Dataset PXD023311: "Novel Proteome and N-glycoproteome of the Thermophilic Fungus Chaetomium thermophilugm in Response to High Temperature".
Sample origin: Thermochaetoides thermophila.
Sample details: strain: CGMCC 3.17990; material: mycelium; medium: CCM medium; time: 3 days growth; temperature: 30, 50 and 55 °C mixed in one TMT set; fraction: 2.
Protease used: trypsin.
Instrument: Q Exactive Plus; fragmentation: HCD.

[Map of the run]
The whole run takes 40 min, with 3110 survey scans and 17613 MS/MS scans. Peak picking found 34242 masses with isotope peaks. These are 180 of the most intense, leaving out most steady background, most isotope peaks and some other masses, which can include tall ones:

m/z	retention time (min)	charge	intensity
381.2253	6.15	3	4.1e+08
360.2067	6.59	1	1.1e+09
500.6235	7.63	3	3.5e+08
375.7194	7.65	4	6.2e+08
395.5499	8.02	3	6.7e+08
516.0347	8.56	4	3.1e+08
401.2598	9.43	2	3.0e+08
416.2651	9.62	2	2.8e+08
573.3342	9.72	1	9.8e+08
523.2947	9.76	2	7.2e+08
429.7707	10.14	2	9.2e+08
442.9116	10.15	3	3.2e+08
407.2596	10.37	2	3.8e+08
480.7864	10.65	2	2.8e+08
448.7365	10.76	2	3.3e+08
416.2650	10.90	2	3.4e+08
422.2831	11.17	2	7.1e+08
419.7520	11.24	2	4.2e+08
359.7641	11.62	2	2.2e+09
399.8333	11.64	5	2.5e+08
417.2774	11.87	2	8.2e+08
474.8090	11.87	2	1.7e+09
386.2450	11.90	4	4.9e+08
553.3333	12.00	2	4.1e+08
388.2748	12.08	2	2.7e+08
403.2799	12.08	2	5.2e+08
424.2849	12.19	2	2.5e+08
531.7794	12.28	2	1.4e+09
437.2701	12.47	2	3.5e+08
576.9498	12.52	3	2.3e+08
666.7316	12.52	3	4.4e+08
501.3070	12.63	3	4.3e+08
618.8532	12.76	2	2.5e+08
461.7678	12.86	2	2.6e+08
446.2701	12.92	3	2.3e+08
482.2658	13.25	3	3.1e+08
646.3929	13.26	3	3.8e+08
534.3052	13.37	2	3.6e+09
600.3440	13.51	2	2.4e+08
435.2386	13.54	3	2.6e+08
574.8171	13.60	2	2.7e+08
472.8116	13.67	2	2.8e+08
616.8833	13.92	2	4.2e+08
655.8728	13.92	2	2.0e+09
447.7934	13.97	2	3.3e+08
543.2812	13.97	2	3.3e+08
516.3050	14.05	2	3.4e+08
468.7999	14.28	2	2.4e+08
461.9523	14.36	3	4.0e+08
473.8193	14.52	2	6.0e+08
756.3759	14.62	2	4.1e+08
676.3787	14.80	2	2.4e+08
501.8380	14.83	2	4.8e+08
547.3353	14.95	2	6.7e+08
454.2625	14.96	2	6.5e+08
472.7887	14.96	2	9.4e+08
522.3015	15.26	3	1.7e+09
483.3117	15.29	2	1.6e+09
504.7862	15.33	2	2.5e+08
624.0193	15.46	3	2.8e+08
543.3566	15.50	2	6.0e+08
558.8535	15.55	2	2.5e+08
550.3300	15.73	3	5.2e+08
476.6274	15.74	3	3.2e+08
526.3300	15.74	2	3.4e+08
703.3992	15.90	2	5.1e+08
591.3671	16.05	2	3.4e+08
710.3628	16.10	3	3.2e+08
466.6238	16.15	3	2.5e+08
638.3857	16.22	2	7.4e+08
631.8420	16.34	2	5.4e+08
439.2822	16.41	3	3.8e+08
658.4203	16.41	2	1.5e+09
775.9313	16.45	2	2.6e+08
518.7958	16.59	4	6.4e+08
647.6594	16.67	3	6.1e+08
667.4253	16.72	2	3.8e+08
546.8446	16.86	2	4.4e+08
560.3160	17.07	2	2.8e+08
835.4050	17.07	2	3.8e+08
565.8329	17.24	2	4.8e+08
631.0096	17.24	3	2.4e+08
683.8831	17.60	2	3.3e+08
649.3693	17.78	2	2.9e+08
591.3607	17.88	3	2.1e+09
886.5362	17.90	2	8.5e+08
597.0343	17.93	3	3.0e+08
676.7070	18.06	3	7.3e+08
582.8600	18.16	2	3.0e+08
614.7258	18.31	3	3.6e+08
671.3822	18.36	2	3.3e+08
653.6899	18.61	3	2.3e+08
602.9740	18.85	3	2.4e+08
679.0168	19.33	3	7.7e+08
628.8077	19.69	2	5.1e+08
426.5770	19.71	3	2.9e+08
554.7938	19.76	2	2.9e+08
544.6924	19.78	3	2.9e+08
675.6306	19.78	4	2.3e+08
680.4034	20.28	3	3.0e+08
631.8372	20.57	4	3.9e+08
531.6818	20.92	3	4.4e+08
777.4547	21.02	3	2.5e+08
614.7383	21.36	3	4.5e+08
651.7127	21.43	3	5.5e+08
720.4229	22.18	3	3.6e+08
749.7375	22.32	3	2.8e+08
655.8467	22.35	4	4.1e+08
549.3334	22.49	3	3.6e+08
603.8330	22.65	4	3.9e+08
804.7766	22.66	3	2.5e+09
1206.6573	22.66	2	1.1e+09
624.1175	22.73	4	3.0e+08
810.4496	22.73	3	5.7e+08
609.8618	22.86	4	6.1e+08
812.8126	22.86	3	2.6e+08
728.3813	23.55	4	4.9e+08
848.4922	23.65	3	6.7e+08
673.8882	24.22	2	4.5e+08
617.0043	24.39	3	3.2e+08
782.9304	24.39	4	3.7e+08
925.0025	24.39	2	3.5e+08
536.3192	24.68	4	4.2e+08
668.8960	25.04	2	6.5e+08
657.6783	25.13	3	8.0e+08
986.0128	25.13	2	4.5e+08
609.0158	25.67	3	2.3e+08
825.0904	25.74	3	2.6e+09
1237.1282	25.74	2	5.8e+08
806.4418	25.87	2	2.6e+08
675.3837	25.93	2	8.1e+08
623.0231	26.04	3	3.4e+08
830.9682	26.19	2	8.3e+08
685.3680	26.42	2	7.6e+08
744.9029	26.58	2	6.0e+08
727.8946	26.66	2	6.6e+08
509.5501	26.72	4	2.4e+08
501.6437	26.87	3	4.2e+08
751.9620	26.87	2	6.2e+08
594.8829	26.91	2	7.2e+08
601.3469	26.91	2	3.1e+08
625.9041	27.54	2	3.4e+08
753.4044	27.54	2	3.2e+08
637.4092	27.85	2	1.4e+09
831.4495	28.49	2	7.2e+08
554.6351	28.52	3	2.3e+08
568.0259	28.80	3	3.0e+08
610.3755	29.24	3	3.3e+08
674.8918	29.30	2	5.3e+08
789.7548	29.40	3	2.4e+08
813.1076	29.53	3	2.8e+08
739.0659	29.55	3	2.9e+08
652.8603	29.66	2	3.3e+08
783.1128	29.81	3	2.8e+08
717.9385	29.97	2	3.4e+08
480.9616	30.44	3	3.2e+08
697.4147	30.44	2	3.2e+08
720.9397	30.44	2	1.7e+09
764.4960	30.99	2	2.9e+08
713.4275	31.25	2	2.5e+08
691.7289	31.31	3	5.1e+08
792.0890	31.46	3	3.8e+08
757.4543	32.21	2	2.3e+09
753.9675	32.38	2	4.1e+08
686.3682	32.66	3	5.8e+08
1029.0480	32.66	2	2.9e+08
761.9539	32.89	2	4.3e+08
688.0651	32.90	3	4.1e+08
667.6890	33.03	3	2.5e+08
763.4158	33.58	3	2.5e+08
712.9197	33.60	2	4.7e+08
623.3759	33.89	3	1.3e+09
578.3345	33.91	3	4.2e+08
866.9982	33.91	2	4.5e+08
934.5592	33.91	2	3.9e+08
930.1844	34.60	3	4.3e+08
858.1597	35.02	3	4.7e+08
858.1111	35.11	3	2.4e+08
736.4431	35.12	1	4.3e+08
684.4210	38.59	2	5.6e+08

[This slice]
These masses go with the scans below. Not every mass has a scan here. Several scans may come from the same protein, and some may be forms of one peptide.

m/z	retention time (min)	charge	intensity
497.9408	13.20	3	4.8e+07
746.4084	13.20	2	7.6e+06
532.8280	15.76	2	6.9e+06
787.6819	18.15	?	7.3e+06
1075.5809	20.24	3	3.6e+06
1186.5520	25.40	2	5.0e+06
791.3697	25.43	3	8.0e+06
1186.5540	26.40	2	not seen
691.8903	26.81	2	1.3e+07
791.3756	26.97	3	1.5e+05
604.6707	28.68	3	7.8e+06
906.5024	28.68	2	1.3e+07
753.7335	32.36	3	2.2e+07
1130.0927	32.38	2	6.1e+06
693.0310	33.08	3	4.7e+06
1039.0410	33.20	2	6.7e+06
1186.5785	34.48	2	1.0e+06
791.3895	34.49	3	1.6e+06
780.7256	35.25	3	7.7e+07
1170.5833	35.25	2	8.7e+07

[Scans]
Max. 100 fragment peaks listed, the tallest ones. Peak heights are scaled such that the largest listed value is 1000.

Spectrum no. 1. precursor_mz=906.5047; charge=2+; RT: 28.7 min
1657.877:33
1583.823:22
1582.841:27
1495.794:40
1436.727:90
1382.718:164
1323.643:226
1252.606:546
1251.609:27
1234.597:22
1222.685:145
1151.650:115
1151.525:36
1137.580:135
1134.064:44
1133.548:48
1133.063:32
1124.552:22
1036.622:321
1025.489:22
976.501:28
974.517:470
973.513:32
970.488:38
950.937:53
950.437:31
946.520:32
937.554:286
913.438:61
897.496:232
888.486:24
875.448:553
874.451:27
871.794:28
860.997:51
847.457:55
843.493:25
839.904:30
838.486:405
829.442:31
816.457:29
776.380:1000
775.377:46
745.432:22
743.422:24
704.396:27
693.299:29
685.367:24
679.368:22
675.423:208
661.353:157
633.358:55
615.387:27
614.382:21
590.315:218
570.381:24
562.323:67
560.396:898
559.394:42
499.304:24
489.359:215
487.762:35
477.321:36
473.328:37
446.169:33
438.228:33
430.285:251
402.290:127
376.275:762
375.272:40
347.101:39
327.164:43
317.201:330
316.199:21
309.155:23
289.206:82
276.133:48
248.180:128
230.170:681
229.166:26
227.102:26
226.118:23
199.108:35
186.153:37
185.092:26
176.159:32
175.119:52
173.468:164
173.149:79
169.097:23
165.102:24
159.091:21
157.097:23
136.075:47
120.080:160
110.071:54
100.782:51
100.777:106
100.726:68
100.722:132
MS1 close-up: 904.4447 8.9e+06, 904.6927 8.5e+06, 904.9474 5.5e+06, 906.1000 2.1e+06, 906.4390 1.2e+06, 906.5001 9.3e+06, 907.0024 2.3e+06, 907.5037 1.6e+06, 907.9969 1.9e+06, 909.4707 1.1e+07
Peptide call: (tmt)-SIC(cam)ADVVYN(deam)AIK(tmt)
Est. probability: 0.99
Assigned peaks: 376.275 y1; 489.359 y2; 560.396 y3; 675.423 y4; 838.486 y5; 937.554 y6; 1036.622 y7; 1151.650 y8; 1222.685 y9; 1382.718 y10; 1495.794 y11; 317.201 b1; 430.285 b2; 590.315 b3; 661.353 b4; 776.380 b5; 875.448 b6; 974.517 b7; 1137.580 b8; 1252.606 b9; 1323.643 b10; 1436.727 b11; 1234.597 b9-H2O; 289.206 a1; 402.290 a2; 562.323 a3; 633.358 a4; 847.457 a6; 946.520 a7; 897.496 prec-H2O(2+); 347.101 internal-C(cam)AD; 446.169 internal-C(cam)ADV; 136.075 Imm-Y; 230.170 intact tag

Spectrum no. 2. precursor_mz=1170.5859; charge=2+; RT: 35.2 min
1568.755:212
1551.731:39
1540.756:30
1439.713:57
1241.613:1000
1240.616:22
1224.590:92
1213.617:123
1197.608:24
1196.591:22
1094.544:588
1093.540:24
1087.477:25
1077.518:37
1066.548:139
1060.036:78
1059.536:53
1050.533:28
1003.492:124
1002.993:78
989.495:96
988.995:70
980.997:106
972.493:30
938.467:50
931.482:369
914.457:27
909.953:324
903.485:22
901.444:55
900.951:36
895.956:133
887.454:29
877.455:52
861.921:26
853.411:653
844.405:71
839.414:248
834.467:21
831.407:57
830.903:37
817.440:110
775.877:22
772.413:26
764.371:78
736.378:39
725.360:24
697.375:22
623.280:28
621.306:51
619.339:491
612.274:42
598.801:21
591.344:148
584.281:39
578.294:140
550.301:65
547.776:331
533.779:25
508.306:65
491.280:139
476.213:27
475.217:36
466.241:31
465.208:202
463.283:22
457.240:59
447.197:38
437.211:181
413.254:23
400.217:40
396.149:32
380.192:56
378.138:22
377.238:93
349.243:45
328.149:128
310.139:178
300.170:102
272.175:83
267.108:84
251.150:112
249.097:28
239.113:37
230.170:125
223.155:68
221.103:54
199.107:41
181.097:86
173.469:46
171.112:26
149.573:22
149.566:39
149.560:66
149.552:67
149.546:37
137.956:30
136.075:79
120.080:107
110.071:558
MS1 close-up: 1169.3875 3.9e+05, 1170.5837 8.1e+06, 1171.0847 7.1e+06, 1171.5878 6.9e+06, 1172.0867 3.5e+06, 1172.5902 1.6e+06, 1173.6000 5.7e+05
Peptide call: (tmt)-FNQPTNYFPTEHLWIFG
Est. probability: 0.99
Assigned peaks: 772.413 y6; 377.238 b1; 491.280 b2; 619.339 b3; 817.440 b5; 931.482 b6; 1094.544 b7; 1241.613 b8; 1439.713 b10; 1568.755 b11; 853.411 b12(2+); 909.953 b13(2+); 1002.993 b14(2+); 1059.536 b15(2+); 914.457 b6-NH3; 1077.518 b7-NH3; 1224.590 b8-NH3; 1551.731 b11-NH3; 844.405 b12-H2O(2+); 900.951 b13-H2O(2+); 1050.533 b15-H2O(2+); 349.243 a1; 463.283 a2; 591.344 a3; 903.485 a6; 1066.548 a7; 1213.617 a8; 1540.756 a11; 171.112 internal-PT-CO; 181.097 internal-PT-H2O; 199.107 internal-PT; 223.155 internal-HL-CO; 239.113 internal-EH-CO; 249.097 internal-EH-H2O; 251.150 internal-HL; 267.108 internal-EH; 272.175 internal-LW-CO; 300.170 internal-LW; 310.139 internal-PTE-H2O; 328.149 internal-PTE; 380.192 internal-EHL; 413.254 internal-LWI; 465.208 internal-PTEH; 475.217 internal-FPTE; 476.213 internal-PTNY; 578.294 internal-PTEHL; 623.280 internal-PTNYF; 764.371 internal-PTEHLW; 110.071 Imm-H; 120.080 Imm-F; 136.075 Imm-Y; 230.170 intact tag; 1003.492 b14(2+) isotope; 1060.036 b15(2+) isotope

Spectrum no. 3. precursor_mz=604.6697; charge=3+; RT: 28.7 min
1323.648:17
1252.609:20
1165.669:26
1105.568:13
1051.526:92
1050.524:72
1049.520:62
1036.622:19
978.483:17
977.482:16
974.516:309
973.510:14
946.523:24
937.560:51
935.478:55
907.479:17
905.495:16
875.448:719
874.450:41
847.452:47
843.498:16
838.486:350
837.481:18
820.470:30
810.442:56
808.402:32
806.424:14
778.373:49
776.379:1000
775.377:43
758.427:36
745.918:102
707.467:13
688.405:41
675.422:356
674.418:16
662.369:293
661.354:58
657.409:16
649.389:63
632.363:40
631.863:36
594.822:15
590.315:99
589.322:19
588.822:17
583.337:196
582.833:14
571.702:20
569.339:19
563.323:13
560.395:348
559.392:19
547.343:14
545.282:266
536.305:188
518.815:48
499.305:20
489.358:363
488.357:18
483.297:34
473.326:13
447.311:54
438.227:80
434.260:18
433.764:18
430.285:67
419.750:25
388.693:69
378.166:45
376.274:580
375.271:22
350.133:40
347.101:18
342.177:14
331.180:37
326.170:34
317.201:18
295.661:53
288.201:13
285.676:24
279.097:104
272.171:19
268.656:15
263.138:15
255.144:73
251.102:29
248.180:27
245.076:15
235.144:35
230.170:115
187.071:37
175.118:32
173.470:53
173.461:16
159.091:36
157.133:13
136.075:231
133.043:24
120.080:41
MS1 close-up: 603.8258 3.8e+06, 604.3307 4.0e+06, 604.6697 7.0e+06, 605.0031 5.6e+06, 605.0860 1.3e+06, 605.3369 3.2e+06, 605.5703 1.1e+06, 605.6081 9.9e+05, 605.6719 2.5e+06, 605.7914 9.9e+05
The same neutral mass as scan 1, at another charge and at about the same time. Shared peaks include scan 1's b10, y1, y2, y3, y4, y5, y6 and y7.
Peptide call: (tmt)-SIC(cam)ADVVYN(deam)AIK(tmt)
Est. probability: 0.99
Assigned peaks: 376.274 y1; 489.358 y2; 560.395 y3; 675.422 y4; 838.486 y5; 419.750 y5(2+); 937.560 y6; 1036.622 y7; 518.815 y7(2+); 317.201 b1; 430.285 b2; 590.315 b3; 661.354 b4; 776.379 b5; 875.448 b6; 974.516 b7; 1252.609 b9; 1323.648 b10; 657.409 y4-H2O; 847.452 a6; 946.523 a7; 187.071 internal-AD; 235.144 internal-VY-CO; 251.102 internal-YN(deam)-CO; 263.138 internal-VY; 279.097 internal-YN(deam); 347.101 internal-C(cam)AD; 350.133 internal-YN(deam)A; 378.166 internal-VYN(deam); 133.043 Imm-C(cam); 136.075 Imm-Y; 230.170 intact tag

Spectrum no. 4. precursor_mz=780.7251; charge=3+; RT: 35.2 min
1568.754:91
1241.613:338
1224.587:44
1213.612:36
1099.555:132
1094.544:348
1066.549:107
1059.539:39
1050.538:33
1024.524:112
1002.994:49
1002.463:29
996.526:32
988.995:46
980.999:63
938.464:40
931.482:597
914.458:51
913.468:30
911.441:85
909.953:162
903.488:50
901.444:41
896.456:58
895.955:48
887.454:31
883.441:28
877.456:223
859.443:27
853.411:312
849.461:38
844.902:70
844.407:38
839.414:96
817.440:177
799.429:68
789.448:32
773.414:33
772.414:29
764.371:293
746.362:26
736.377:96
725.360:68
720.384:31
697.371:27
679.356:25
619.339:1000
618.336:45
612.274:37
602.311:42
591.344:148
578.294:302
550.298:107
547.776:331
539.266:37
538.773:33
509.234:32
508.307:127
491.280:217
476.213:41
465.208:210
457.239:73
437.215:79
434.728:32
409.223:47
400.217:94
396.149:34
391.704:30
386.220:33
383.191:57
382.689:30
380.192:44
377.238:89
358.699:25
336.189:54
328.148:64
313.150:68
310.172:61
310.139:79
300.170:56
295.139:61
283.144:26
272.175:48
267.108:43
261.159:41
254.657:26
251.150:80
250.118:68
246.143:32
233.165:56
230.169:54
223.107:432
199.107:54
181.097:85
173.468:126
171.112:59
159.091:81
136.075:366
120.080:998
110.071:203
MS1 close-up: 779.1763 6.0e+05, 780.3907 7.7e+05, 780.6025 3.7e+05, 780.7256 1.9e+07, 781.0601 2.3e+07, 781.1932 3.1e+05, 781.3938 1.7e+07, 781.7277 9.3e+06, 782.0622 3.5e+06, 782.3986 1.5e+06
The same neutral mass as scan 2, at another charge and at about the same time. Recurring here: scan 2's b7, b8, b11, b12(2+), b13(2+), b14(2+), b15(2+) and y6.
Peptide call: (tmt)-FNQPTNYFPTEHLWIFG
Est. probability: 0.99
Assigned peaks: 223.107 y2; 336.189 y3; 772.414 y6; 1099.555 y9; 377.238 b1; 491.280 b2; 619.339 b3; 817.440 b5; 931.482 b6; 1094.544 b7; 1241.613 b8; 1568.754 b11; 853.411 b12(2+); 909.953 b13(2+); 1002.994 b14(2+); 1059.539 b15(2+); 883.441 y7-H2O; 602.311 b3-NH3; 799.429 b5-H2O; 913.468 b6-H2O; 914.458 b6-NH3; 1224.587 b8-NH3; 844.407 b12-H2O(2+); 844.902 b12-NH3(2+); 1050.538 b15-H2O(2+); 591.344 a3; 789.448 a5; 903.488 a6; 1066.549 a7; 1213.612 a8; 171.112 internal-PT-CO; 181.097 internal-PT-H2O; 199.107 internal-PT; 233.165 internal-IF-CO; 251.150 internal-HL; 261.159 internal-IF; 267.108 internal-EH; 272.175 internal-LW-CO; 295.139 internal-PTN-H2O; 300.170 internal-LW; 310.139 internal-PTE-H2O; 313.150 internal-PTN; 328.148 internal-PTE; 380.192 internal-EHL; 465.208 internal-PTEH; 476.213 internal-PTNY; 578.294 internal-PTEHL; 764.371 internal-PTEHLW; 110.071 Imm-H; 120.080 Imm-F; 136.075 Imm-Y; 159.091 Imm-W; 230.169 intact tag

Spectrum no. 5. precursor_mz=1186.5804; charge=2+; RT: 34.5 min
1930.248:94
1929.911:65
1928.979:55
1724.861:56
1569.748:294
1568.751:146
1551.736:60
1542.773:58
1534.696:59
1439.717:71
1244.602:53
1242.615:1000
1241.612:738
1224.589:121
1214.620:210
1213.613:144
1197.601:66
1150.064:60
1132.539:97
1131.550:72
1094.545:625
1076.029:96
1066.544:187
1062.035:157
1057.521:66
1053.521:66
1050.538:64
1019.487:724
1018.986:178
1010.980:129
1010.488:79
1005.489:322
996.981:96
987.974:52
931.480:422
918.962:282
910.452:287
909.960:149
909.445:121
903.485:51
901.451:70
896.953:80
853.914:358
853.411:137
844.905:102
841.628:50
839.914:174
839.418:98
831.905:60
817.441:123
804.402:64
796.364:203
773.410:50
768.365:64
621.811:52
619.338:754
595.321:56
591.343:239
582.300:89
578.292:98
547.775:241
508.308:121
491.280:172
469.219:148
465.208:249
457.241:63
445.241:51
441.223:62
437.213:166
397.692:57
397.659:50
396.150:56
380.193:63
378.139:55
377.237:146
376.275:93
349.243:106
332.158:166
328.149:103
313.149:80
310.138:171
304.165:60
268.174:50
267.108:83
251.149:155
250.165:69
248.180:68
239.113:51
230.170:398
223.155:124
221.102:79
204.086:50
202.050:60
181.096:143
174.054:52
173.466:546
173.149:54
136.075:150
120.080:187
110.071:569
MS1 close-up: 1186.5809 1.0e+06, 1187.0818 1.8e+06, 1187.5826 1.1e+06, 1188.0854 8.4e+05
Against scan 2, the neutral mass is about 31.99 Da heavier. Recurring here: scan 2's b5, b6, b7, b8, b10, b11, b12(2+) and b13(2+). Shifted by that mass, divided by the ion's charge: scan 2's b14(2+) to 1018.986, y6 to 804.402.
Peptide call: (tmt)-FNQPTNYFPTEHLW(diox)IFG
Est. probability: 0.90
Assigned peaks: 804.402 y6; 1131.550 y9; 377.237 b1; 491.280 b2; 619.338 b3; 817.441 b5; 931.480 b6; 1094.545 b7; 1241.612 b8; 1439.717 b10; 1568.751 b11; 853.411 b12(2+); 909.960 b13(2+); 1018.986 b14(2+); 1224.589 b8-NH3; 1551.736 b11-NH3; 844.905 b12-NH3(2+); 349.243 a1; 591.343 a3; 903.485 a6; 1066.544 a7; 1213.613 a8; 310.138 internal-PTE-H2O; 313.149 internal-PTN; 328.149 internal-PTE; 380.193 internal-EHL; 445.241 internal-LW(diox)I; 465.208 internal-PTEH; 469.219 internal-HLW(diox); 578.292 internal-PTEHL; 582.300 internal-HLW(diox)I; 796.364 internal-PTEHLW(diox); 110.071 Imm-H; 120.080 Imm-F; 136.075 Imm-Y; 230.170 intact tag; 1214.620 a8 isotope; 1242.615 b8 isotope

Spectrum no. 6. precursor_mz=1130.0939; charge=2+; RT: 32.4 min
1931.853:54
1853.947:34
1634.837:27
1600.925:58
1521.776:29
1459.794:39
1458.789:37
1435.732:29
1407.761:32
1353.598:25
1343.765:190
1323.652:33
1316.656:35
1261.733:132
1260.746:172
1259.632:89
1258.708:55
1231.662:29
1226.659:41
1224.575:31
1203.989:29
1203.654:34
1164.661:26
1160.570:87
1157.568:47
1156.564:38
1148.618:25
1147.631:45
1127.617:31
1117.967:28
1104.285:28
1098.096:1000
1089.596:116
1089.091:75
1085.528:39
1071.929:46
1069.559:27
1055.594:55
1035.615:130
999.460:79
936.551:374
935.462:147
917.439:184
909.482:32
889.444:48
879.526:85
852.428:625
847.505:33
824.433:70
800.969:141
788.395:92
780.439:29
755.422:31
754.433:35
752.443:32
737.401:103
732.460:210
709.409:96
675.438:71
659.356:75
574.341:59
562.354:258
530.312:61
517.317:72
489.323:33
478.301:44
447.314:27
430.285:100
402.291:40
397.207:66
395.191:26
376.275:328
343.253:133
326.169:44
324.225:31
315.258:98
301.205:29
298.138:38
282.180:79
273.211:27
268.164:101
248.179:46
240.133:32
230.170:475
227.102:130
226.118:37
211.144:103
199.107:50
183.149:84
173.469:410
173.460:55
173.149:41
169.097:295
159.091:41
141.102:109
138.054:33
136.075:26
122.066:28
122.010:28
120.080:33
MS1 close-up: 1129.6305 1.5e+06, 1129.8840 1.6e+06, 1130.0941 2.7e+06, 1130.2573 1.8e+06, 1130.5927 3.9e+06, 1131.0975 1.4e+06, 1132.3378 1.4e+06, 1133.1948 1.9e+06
Peptide call: (tmt)-LSSGYDM(ox)PQVGFGLWK(tmt)
Est. probability: 0.99
Assigned peaks: 376.275 y1; 562.354 y2; 675.438 y3; 732.460 y4; 879.526 y5; 936.551 y6; 1035.615 y7; 1407.761 y10; 343.253 b1; 430.285 b2; 517.317 b3; 574.341 b4; 737.401 b5; 852.428 b6; 999.460 b7; 1224.575 b9; 1323.652 b10; 1343.765 y10-CH4SO; 1458.789 y11-CH4SO; 935.462 b7-CH4SO; 1160.570 b9-CH4SO; 315.258 a1; 402.291 a2; 489.323 a3; 709.409 a5; 824.433 a6; 1098.096 prec-CH4SO(2+); 120.080 Imm-F; 136.075 Imm-Y; 159.091 Imm-W; 230.170 intact tag; 1459.794 y11-CH4SO isotope

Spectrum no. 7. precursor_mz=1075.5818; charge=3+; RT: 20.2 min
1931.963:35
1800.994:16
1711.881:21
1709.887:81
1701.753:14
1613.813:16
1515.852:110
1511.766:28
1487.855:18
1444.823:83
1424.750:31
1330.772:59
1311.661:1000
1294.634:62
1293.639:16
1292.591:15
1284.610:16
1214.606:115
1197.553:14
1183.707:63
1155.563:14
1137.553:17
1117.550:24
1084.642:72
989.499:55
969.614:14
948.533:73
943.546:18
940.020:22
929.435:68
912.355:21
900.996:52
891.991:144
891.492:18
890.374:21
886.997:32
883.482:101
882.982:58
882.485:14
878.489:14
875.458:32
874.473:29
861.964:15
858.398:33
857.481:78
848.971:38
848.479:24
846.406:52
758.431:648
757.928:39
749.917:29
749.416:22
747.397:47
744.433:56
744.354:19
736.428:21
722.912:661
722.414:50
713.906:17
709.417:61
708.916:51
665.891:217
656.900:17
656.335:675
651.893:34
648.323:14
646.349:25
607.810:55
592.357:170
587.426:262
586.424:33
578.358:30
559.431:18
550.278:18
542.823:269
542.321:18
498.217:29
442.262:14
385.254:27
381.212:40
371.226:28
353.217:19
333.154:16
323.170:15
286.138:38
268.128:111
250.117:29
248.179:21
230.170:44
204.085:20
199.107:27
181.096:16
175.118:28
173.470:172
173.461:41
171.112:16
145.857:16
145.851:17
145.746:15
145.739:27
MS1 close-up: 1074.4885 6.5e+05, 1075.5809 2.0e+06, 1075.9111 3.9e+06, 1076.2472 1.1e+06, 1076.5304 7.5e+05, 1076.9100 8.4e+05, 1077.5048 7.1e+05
Peptide call: (tmt)-K(tmt)PPSTDVFNAPTSIPPQNQTSSSPLR
Est. probability: 0.99
Assigned peaks: 175.118 y1; 385.254 y3; 646.349 y6; 747.397 y7; 875.458 y8; 989.499 y9; 1117.550 y10; 1214.606 y11; 607.810 y11(2+); 1311.661 y12; 656.335 y12(2+); 1424.750 y13; 1511.766 y14; 1709.887 y16; 587.426 b1; 969.614 b5; 1084.642 b6; 542.823 b6(2+); 1183.707 b7; 592.357 b7(2+); 1330.772 b8; 665.891 b8(2+); 1444.823 b9; 722.912 b9(2+); 1515.852 b10; 758.431 b10(2+); 857.481 b12(2+); 1800.994 b13; 900.996 b13(2+); 550.278 y10-H2O(2+); 1293.639 y12-H2O; 1294.634 y12-NH3; 713.906 b9-H2O(2+); 749.917 b10-NH3(2+); 848.479 b12-H2O(2+); 848.971 b12-NH3(2+); 891.991 b13-H2O(2+); 948.533 b14-H2O(2+); 559.431 a1; 1487.855 a10; 171.112 internal-PT-CO; 181.096 internal-PT-H2O; 199.107 internal-PT; 268.128 internal-PST-H2O; 286.138 internal-PST; 323.170 internal-PPQ; 333.154 internal-FNA; 498.217 internal-PPSTD; 230.170 intact tag

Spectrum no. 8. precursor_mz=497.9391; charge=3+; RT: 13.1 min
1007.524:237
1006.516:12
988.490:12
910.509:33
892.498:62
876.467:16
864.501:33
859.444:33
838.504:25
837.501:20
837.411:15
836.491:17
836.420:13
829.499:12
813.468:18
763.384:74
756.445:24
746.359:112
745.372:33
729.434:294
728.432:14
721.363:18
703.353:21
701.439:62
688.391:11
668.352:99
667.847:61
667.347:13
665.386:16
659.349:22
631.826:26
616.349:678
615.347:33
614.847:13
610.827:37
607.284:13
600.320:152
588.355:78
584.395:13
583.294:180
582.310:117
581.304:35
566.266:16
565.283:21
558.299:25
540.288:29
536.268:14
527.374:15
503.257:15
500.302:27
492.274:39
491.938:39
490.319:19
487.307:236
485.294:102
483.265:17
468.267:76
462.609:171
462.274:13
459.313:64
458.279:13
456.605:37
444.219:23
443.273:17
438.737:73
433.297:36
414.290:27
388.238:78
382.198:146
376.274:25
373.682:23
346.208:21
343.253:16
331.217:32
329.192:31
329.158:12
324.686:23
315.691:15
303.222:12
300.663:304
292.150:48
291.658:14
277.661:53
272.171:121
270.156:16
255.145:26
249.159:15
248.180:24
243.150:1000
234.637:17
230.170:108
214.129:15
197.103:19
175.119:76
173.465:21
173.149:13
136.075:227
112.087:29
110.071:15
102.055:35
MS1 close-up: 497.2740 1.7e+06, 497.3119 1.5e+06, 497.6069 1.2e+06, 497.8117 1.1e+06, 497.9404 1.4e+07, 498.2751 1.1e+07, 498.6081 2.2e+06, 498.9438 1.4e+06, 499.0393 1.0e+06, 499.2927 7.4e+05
Peptide call: (tmt)-TGVELYN(deam)GRPR
Est. probability: 0.99
Assigned peaks: 175.119 y1; 272.171 y2; 485.294 y4; 243.150 y4(2+); 600.320 y5; 300.663 y5(2+); 763.384 y6; 382.198 y6(2+); 876.467 y7; 438.737 y7(2+); 503.257 y8(2+); 581.304 y10(2+); 331.217 b1; 388.238 b2; 487.307 b3; 616.349 b4; 729.434 b5; 892.498 b6; 1007.524 b7; 610.827 b9(2+); 659.349 b10(2+); 255.145 y2-NH3; 468.267 y4-NH3; 234.637 y4-NH3(2+); 583.294 y5-NH3; 292.150 y5-NH3(2+); 746.359 y6-NH3; 373.682 y6-NH3(2+); 859.444 y7-NH3; 988.490 y8-NH3; 303.222 a1; 459.313 a3; 588.355 a4; 701.439 a5; 864.501 a6; 491.938 prec-H2O(3+); 214.129 internal-GR; 329.158 internal-N(deam)GR; 102.055 Imm-E; 112.087 Imm-R-NH3; 136.075 Imm-Y; 230.170 intact tag; 492.274 prec-H2O(3+) isotope

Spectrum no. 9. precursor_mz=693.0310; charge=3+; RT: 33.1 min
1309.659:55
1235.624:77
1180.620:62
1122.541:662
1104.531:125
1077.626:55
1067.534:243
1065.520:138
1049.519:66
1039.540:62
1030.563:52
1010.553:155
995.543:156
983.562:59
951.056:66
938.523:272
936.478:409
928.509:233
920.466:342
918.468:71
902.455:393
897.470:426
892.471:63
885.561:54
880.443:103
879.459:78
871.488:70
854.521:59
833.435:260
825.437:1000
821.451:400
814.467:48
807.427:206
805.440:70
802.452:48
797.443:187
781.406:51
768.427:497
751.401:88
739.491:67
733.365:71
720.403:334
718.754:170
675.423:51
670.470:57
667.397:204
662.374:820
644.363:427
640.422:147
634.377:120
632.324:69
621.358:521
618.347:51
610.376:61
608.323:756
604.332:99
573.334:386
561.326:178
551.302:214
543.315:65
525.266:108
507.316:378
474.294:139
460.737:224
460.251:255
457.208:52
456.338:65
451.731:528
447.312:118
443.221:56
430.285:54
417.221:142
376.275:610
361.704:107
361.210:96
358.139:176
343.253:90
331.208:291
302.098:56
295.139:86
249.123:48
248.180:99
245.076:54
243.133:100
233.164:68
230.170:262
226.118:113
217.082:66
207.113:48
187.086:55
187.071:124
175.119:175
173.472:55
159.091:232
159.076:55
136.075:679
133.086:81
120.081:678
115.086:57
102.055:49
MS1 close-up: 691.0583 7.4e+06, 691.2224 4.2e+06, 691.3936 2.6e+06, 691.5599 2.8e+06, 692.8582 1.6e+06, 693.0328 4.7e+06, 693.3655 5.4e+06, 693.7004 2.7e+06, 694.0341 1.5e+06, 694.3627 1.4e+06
Peptide call: (tmt)-SSFGPQSFLEFNMK(tmt)
Est. probability: 0.99
Assigned peaks: 376.275 y1; 507.316 y2; 621.358 y3; 768.427 y4; 897.470 y5; 1010.553 y6; 551.302 b3; 608.323 b4; 833.435 b6; 920.466 b7; 1067.534 b8; 1180.620 b9; 1309.659 b10; 604.332 y3-NH3; 751.401 y4-NH3; 879.459 y5-H2O; 880.443 y5-NH3; 902.455 b7-H2O; 1049.519 b8-H2O; 805.440 a6; 892.471 a7; 1039.540 a8; 102.055 Imm-E; 120.081 Imm-F; 230.170 intact tag

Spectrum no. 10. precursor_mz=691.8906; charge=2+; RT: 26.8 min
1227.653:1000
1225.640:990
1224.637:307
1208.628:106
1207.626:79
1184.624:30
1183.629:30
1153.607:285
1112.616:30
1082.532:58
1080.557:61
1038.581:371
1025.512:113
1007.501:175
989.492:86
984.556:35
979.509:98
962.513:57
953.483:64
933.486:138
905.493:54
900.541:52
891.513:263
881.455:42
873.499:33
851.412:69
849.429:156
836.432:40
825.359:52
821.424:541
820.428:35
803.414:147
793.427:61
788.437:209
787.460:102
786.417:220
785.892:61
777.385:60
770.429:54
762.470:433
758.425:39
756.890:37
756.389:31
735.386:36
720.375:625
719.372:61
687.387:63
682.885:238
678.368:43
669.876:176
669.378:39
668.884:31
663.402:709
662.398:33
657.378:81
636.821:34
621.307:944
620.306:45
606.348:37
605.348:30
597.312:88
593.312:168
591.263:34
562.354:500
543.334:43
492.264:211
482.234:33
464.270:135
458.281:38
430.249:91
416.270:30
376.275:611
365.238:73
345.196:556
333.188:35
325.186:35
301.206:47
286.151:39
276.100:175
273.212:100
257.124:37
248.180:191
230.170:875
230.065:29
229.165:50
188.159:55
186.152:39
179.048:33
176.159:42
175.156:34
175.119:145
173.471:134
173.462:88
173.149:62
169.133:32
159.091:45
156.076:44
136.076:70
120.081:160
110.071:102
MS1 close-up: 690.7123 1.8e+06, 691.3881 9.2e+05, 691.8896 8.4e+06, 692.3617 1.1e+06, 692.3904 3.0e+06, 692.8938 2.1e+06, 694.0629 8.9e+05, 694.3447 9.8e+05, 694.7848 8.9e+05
Peptide call: (tmt)-DFEVTWK(tmt)
Est. probability: 0.99
Assigned peaks: 376.275 y1; 562.354 y2; 663.402 y3; 762.470 y4; 891.513 y5; 1038.581 y6; 345.196 b1; 492.264 b2; 621.307 b3; 720.375 b4; 821.424 b5; 1007.501 b6; 873.499 y5-H2O; 803.414 b5-H2O; 989.492 b6-H2O; 464.270 a2; 593.312 a3; 793.427 a5; 979.509 a6; 682.885 prec-H2O(2+); 120.081 Imm-F; 159.091 Imm-W; 230.170 intact tag

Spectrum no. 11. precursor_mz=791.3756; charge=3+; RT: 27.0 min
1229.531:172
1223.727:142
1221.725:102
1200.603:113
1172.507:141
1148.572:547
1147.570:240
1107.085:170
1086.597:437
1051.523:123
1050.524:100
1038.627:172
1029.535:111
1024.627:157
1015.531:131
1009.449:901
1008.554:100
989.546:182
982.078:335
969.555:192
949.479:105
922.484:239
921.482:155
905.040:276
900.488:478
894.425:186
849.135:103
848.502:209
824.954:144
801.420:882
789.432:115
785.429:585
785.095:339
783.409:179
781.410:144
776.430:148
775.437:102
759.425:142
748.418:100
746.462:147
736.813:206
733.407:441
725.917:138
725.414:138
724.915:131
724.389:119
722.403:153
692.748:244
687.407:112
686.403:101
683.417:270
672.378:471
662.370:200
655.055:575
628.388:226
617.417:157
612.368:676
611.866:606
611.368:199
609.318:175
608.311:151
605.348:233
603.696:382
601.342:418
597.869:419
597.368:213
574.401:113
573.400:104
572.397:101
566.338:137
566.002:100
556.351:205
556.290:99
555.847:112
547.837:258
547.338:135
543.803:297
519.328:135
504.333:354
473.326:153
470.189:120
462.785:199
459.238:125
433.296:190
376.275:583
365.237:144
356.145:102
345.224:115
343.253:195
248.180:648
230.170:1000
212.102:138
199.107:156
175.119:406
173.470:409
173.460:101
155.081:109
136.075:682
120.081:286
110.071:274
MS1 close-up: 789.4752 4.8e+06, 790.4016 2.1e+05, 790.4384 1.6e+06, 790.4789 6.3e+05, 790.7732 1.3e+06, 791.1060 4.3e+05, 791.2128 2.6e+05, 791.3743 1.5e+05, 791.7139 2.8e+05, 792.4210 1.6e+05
Peptide call: (tmt)-LFDGAC(cam)DYGNEVEAGQGIAR as its M+1 isotope
Est. probability: 0.95
Assigned peaks: 175.119 y1; 601.342 y6; 672.378 y7; 801.420 y8; 900.488 y9; 1029.535 y10; 1200.603 y12; 343.253 b1; 605.348 b3; 662.370 b4; 733.407 b5; 783.409 y8-H2O; 120.081 Imm-F; 136.075 Imm-Y; 230.170 intact tag

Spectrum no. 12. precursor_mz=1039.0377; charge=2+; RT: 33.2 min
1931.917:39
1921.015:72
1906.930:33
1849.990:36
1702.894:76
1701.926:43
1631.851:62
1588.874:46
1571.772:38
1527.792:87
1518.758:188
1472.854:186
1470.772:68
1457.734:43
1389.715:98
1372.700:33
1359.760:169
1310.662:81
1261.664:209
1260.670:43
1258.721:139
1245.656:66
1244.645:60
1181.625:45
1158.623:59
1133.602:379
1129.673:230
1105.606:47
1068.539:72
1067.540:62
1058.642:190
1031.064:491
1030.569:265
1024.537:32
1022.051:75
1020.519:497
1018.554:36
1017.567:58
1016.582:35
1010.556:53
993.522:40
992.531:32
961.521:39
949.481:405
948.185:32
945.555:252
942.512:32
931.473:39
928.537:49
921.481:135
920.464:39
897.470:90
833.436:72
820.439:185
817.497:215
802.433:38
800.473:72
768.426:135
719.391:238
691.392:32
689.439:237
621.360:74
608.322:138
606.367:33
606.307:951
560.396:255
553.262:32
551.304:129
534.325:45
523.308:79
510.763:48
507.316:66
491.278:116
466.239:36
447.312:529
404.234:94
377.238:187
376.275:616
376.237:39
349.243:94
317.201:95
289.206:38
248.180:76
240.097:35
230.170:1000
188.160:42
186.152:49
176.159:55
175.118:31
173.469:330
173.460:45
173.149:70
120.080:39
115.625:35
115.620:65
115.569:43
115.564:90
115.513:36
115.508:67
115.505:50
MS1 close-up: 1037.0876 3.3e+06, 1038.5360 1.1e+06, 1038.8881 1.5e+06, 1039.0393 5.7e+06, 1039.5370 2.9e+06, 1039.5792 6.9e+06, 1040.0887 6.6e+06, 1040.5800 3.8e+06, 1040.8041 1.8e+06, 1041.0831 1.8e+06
The same neutral mass as scan 9, at another charge and at about the same time. Recurring here: scan 9's b7, b8, y1, y2, y3, y4, y5 and y6.
Peptide call: (tmt)-SSFGPQSFLEFNMK(tmt)
Est. probability: 0.99
Assigned peaks: 376.275 y1; 507.316 y2; 621.360 y3; 768.426 y4; 897.470 y5; 1010.556 y6; 1244.645 y8; 1372.700 y9; 317.201 b1; 404.234 b2; 551.304 b3; 608.322 b4; 833.436 b6; 920.464 b7; 1067.540 b8; 992.531 y6-H2O; 993.522 y6-NH3; 289.206 a1; 376.237 a2; 523.308 a3; 120.080 Imm-F; 230.170 intact tag; 1068.539 b8 isotope; 1245.656 y8 isotope

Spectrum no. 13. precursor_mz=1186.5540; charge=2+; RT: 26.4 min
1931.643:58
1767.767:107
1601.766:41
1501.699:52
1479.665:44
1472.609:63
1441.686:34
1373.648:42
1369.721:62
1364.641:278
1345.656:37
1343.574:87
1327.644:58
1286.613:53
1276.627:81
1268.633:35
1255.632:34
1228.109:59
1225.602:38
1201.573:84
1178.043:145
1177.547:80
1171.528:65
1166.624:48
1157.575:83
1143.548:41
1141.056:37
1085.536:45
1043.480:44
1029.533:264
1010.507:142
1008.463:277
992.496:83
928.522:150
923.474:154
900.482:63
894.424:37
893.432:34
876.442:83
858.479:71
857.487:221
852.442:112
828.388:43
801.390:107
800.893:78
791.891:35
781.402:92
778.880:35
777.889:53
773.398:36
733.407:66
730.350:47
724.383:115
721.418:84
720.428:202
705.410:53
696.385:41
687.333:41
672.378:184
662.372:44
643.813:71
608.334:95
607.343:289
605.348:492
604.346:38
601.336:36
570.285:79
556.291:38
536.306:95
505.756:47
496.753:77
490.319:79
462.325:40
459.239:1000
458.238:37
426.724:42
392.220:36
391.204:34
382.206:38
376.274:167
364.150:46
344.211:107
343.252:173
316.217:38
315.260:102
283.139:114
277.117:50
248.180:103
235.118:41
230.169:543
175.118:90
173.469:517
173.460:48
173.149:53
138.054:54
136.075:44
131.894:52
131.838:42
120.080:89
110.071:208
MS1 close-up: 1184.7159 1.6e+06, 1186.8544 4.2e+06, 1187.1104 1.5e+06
Peptide call: (tmt)-LFDGAC(cam)DYGN(deam)EVEAGQGIAR
Est. probability: 0.98
Assigned peaks: 175.118 y1; 601.336 y6; 672.378 y7; 900.482 y9; 1029.533 y10; 1201.573 y12; 1364.641 y13; 1479.665 y14; 1767.767 y17; 343.252 b1; 490.319 b2; 605.348 b3; 662.372 b4; 733.407 b5; 893.432 b6; 1008.463 b7; 1171.528 b8; 1343.574 b10; 1472.609 b11; 315.260 a1; 462.325 a2; 705.410 a5; 1177.547 prec-H2O(2+); 1178.043 prec-NH3(2+); 120.080 Imm-F; 136.075 Imm-Y; 230.169 intact tag

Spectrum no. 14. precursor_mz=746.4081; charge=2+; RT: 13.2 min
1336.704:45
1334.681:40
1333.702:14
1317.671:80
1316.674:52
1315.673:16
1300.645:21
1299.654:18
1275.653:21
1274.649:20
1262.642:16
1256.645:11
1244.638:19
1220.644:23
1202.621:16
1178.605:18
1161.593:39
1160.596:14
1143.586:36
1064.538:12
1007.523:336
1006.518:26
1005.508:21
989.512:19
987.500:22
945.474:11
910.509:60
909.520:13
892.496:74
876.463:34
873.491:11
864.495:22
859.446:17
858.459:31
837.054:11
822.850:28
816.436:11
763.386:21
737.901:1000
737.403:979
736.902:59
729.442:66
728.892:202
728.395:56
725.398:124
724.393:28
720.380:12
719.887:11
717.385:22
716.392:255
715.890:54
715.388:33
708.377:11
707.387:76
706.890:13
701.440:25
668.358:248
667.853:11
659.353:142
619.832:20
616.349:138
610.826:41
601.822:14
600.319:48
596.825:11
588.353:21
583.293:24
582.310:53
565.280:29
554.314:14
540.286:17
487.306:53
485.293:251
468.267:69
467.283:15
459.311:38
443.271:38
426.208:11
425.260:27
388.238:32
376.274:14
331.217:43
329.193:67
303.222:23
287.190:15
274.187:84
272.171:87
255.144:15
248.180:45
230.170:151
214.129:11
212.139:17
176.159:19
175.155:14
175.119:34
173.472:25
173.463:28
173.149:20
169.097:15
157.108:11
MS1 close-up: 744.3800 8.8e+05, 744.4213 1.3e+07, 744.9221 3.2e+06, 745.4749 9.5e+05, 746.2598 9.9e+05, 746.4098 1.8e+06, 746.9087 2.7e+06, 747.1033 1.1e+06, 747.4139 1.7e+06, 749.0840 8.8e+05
Same neutral mass as scan 8, in a different charge state and at about the same time. Recurring here: that scan's b9(2+), b10(2+), y1, y2, y4, y5, y6 and y7.
Peptide call: (tmt)-TGVELYN(deam)GRPR
Est. probability: 0.99
Assigned peaks: 175.119 y1; 272.171 y2; 485.293 y4; 600.319 y5; 763.386 y6; 876.463 y7; 1005.508 y8; 1161.593 y10; 331.217 b1; 388.238 b2; 487.306 b3; 616.349 b4; 892.496 b6; 1007.523 b7; 1064.538 b8; 1220.644 b9; 610.826 b9(2+); 659.353 b10(2+); 157.108 y1-H2O; 255.144 y2-NH3; 467.283 y4-H2O; 468.267 y4-NH3; 583.293 y5-NH3; 859.446 y7-NH3; 987.500 y8-H2O; 1143.586 y10-H2O; 989.512 b7-H2O; 601.822 b9-H2O(2+); 303.222 a1; 459.311 a3; 588.353 a4; 864.495 a6; 737.403 prec-H2O(2+); 737.901 prec-NH3(2+); 214.129 internal-GR; 426.208 internal-N(deam)GRP; 230.170 intact tag; 1006.518 y8 isotope

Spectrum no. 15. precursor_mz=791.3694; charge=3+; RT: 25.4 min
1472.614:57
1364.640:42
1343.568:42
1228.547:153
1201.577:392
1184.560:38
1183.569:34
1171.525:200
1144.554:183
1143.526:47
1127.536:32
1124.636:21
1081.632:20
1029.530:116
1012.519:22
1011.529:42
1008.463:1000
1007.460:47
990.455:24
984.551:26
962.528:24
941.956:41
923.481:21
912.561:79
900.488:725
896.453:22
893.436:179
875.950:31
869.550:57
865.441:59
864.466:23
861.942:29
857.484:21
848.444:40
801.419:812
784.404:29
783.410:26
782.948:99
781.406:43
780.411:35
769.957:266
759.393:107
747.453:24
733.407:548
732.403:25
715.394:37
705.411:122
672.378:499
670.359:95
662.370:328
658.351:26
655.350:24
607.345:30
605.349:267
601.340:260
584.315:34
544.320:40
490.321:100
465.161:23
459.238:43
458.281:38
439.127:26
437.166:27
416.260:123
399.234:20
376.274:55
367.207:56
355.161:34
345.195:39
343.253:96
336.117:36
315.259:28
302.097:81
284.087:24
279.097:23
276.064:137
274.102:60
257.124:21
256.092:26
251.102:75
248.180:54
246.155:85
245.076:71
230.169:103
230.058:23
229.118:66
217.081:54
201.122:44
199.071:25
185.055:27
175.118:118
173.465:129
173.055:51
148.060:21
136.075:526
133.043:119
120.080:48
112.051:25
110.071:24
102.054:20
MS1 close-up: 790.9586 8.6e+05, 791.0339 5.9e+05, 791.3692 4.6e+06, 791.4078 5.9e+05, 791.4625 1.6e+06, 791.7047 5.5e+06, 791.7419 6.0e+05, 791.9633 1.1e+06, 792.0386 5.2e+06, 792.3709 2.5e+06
Same neutral mass as scan 13, in a different charge state. Recurring here: that scan's b11, y1, y6, y7, y9, y10, y12 and y13.
Peptide call: (tmt)-LFDGAC(cam)DYGN(deam)EVEAGQGIAR
Est. probability: 0.99
Assigned peaks: 175.118 y1; 246.155 y2; 416.260 y4; 544.320 y5; 601.340 y6; 672.378 y7; 801.419 y8; 900.488 y9; 1029.530 y10; 1144.554 y11; 1201.577 y12; 1364.640 y13; 343.253 b1; 490.321 b2; 605.349 b3; 662.370 b4; 733.407 b5; 893.436 b6; 1008.463 b7; 1171.525 b8; 1228.547 b9; 1343.568 b10; 1472.614 b11; 399.234 y4-NH3; 584.315 y6-NH3; 655.350 y7-NH3; 783.410 y8-H2O; 1127.536 y11-NH3; 1183.569 y12-H2O; 1184.560 y12-NH3; 715.394 b5-H2O; 990.455 b7-H2O; 315.259 a1; 705.411 a5; 865.441 a6; 1143.526 a8; 173.055 internal-DG; 201.122 internal-EV-CO; 217.081 internal-N(deam)E-CO; 229.118 internal-EV; 245.076 internal-N(deam)E; 251.102 internal-DY-CO; 257.124 internal-AGQ; 276.064 internal-C(cam)D; 279.097 internal-DY; 284.087 internal-GN(deam)E-H2O; 302.097 internal-GN(deam)E; 336.117 internal-DYG; 439.127 internal-C(cam)DY; 465.161 internal-YGN(deam)E; 102.054 Imm-E; 120.080 Imm-F; 133.043 Imm-C(cam); 136.075 Imm-Y; 230.169 intact tag

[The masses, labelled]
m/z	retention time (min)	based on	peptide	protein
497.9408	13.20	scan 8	(tmt)-TGVELYN(deam)GRPR	Uncharacterized protein (G0S715)
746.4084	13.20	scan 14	(tmt)-TGVELYN(deam)GRPR	Uncharacterized protein (G0S715)
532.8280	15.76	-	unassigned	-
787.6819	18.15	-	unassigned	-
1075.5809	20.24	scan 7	(tmt)-K(tmt)PPSTDVFNAPTSIPPQNQTSSSPLR	Uncharacterized protein (G0S715)
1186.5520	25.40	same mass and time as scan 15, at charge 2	(tmt)-LFDGAC(cam)DYGN(deam)EVEAGQGIAR	NAD(P)H-dependent D-xylose reductase-like protein (G0SCE7)
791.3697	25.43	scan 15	(tmt)-LFDGAC(cam)DYGN(deam)EVEAGQGIAR	NAD(P)H-dependent D-xylose reductase-like protein (G0SCE7)
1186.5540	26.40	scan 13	(tmt)-LFDGAC(cam)DYGN(deam)EVEAGQGIAR	NAD(P)H-dependent D-xylose reductase-like protein (G0SCE7)
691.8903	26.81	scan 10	(tmt)-DFEVTWK(tmt)	Uncharacterized protein (G0S715)
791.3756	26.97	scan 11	(tmt)-LFDGAC(cam)DYGNEVEAGQGIAR as its M+1 isotope	NAD(P)H-dependent D-xylose reductase-like protein (G0SCE7)
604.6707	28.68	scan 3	(tmt)-SIC(cam)ADVVYN(deam)AIK(tmt)	NAD(P)H-dependent D-xylose reductase-like protein (G0SCE7)
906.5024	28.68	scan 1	(tmt)-SIC(cam)ADVVYN(deam)AIK(tmt)	NAD(P)H-dependent D-xylose reductase-like protein (G0SCE7)
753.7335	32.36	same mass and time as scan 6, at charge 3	(tmt)-LSSGYDM(ox)PQVGFGLWK(tmt)	NAD(P)H-dependent D-xylose reductase-like protein (G0SCE7)
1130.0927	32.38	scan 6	(tmt)-LSSGYDM(ox)PQVGFGLWK(tmt)	NAD(P)H-dependent D-xylose reductase-like protein (G0SCE7)
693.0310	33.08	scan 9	(tmt)-SSFGPQSFLEFNMK(tmt)	NAD(P)H-dependent D-xylose reductase-like protein (G0SCE7)
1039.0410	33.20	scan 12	(tmt)-SSFGPQSFLEFNMK(tmt)	NAD(P)H-dependent D-xylose reductase-like protein (G0SCE7)
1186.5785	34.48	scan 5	(tmt)-FNQPTNYFPTEHLW(diox)IFG	NAD(P)H-dependent D-xylose reductase-like protein (G0SCE7)
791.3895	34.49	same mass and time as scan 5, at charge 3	(tmt)-FNQPTNYFPTEHLW(diox)IFG	NAD(P)H-dependent D-xylose reductase-like protein (G0SCE7)
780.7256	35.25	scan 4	(tmt)-FNQPTNYFPTEHLWIFG	NAD(P)H-dependent D-xylose reductase-like protein (G0SCE7)
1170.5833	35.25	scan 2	(tmt)-FNQPTNYFPTEHLWIFG	NAD(P)H-dependent D-xylose reductase-like protein (G0SCE7)

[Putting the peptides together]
- Scans 1, 2, 3, 4, 5, 6, 9, 11, 12, 13 and 15: 5 peptides of NAD(P)H-dependent D-xylose reductase-like protein (CTHT_0056950, G0SCE7, Chaetomium thermophilum). These scans cover residues 10-25, 29-40, 45-64, 218-231 and 309-325 of its 325 residues.
- Scans 7, 8, 10 and 14: 3 peptides of Uncharacterized protein (CTHT_0035800, G0S715, Chaetomium thermophilum). These scans cover residues 20-45, 98-108 and 200-206 of its 207 residues.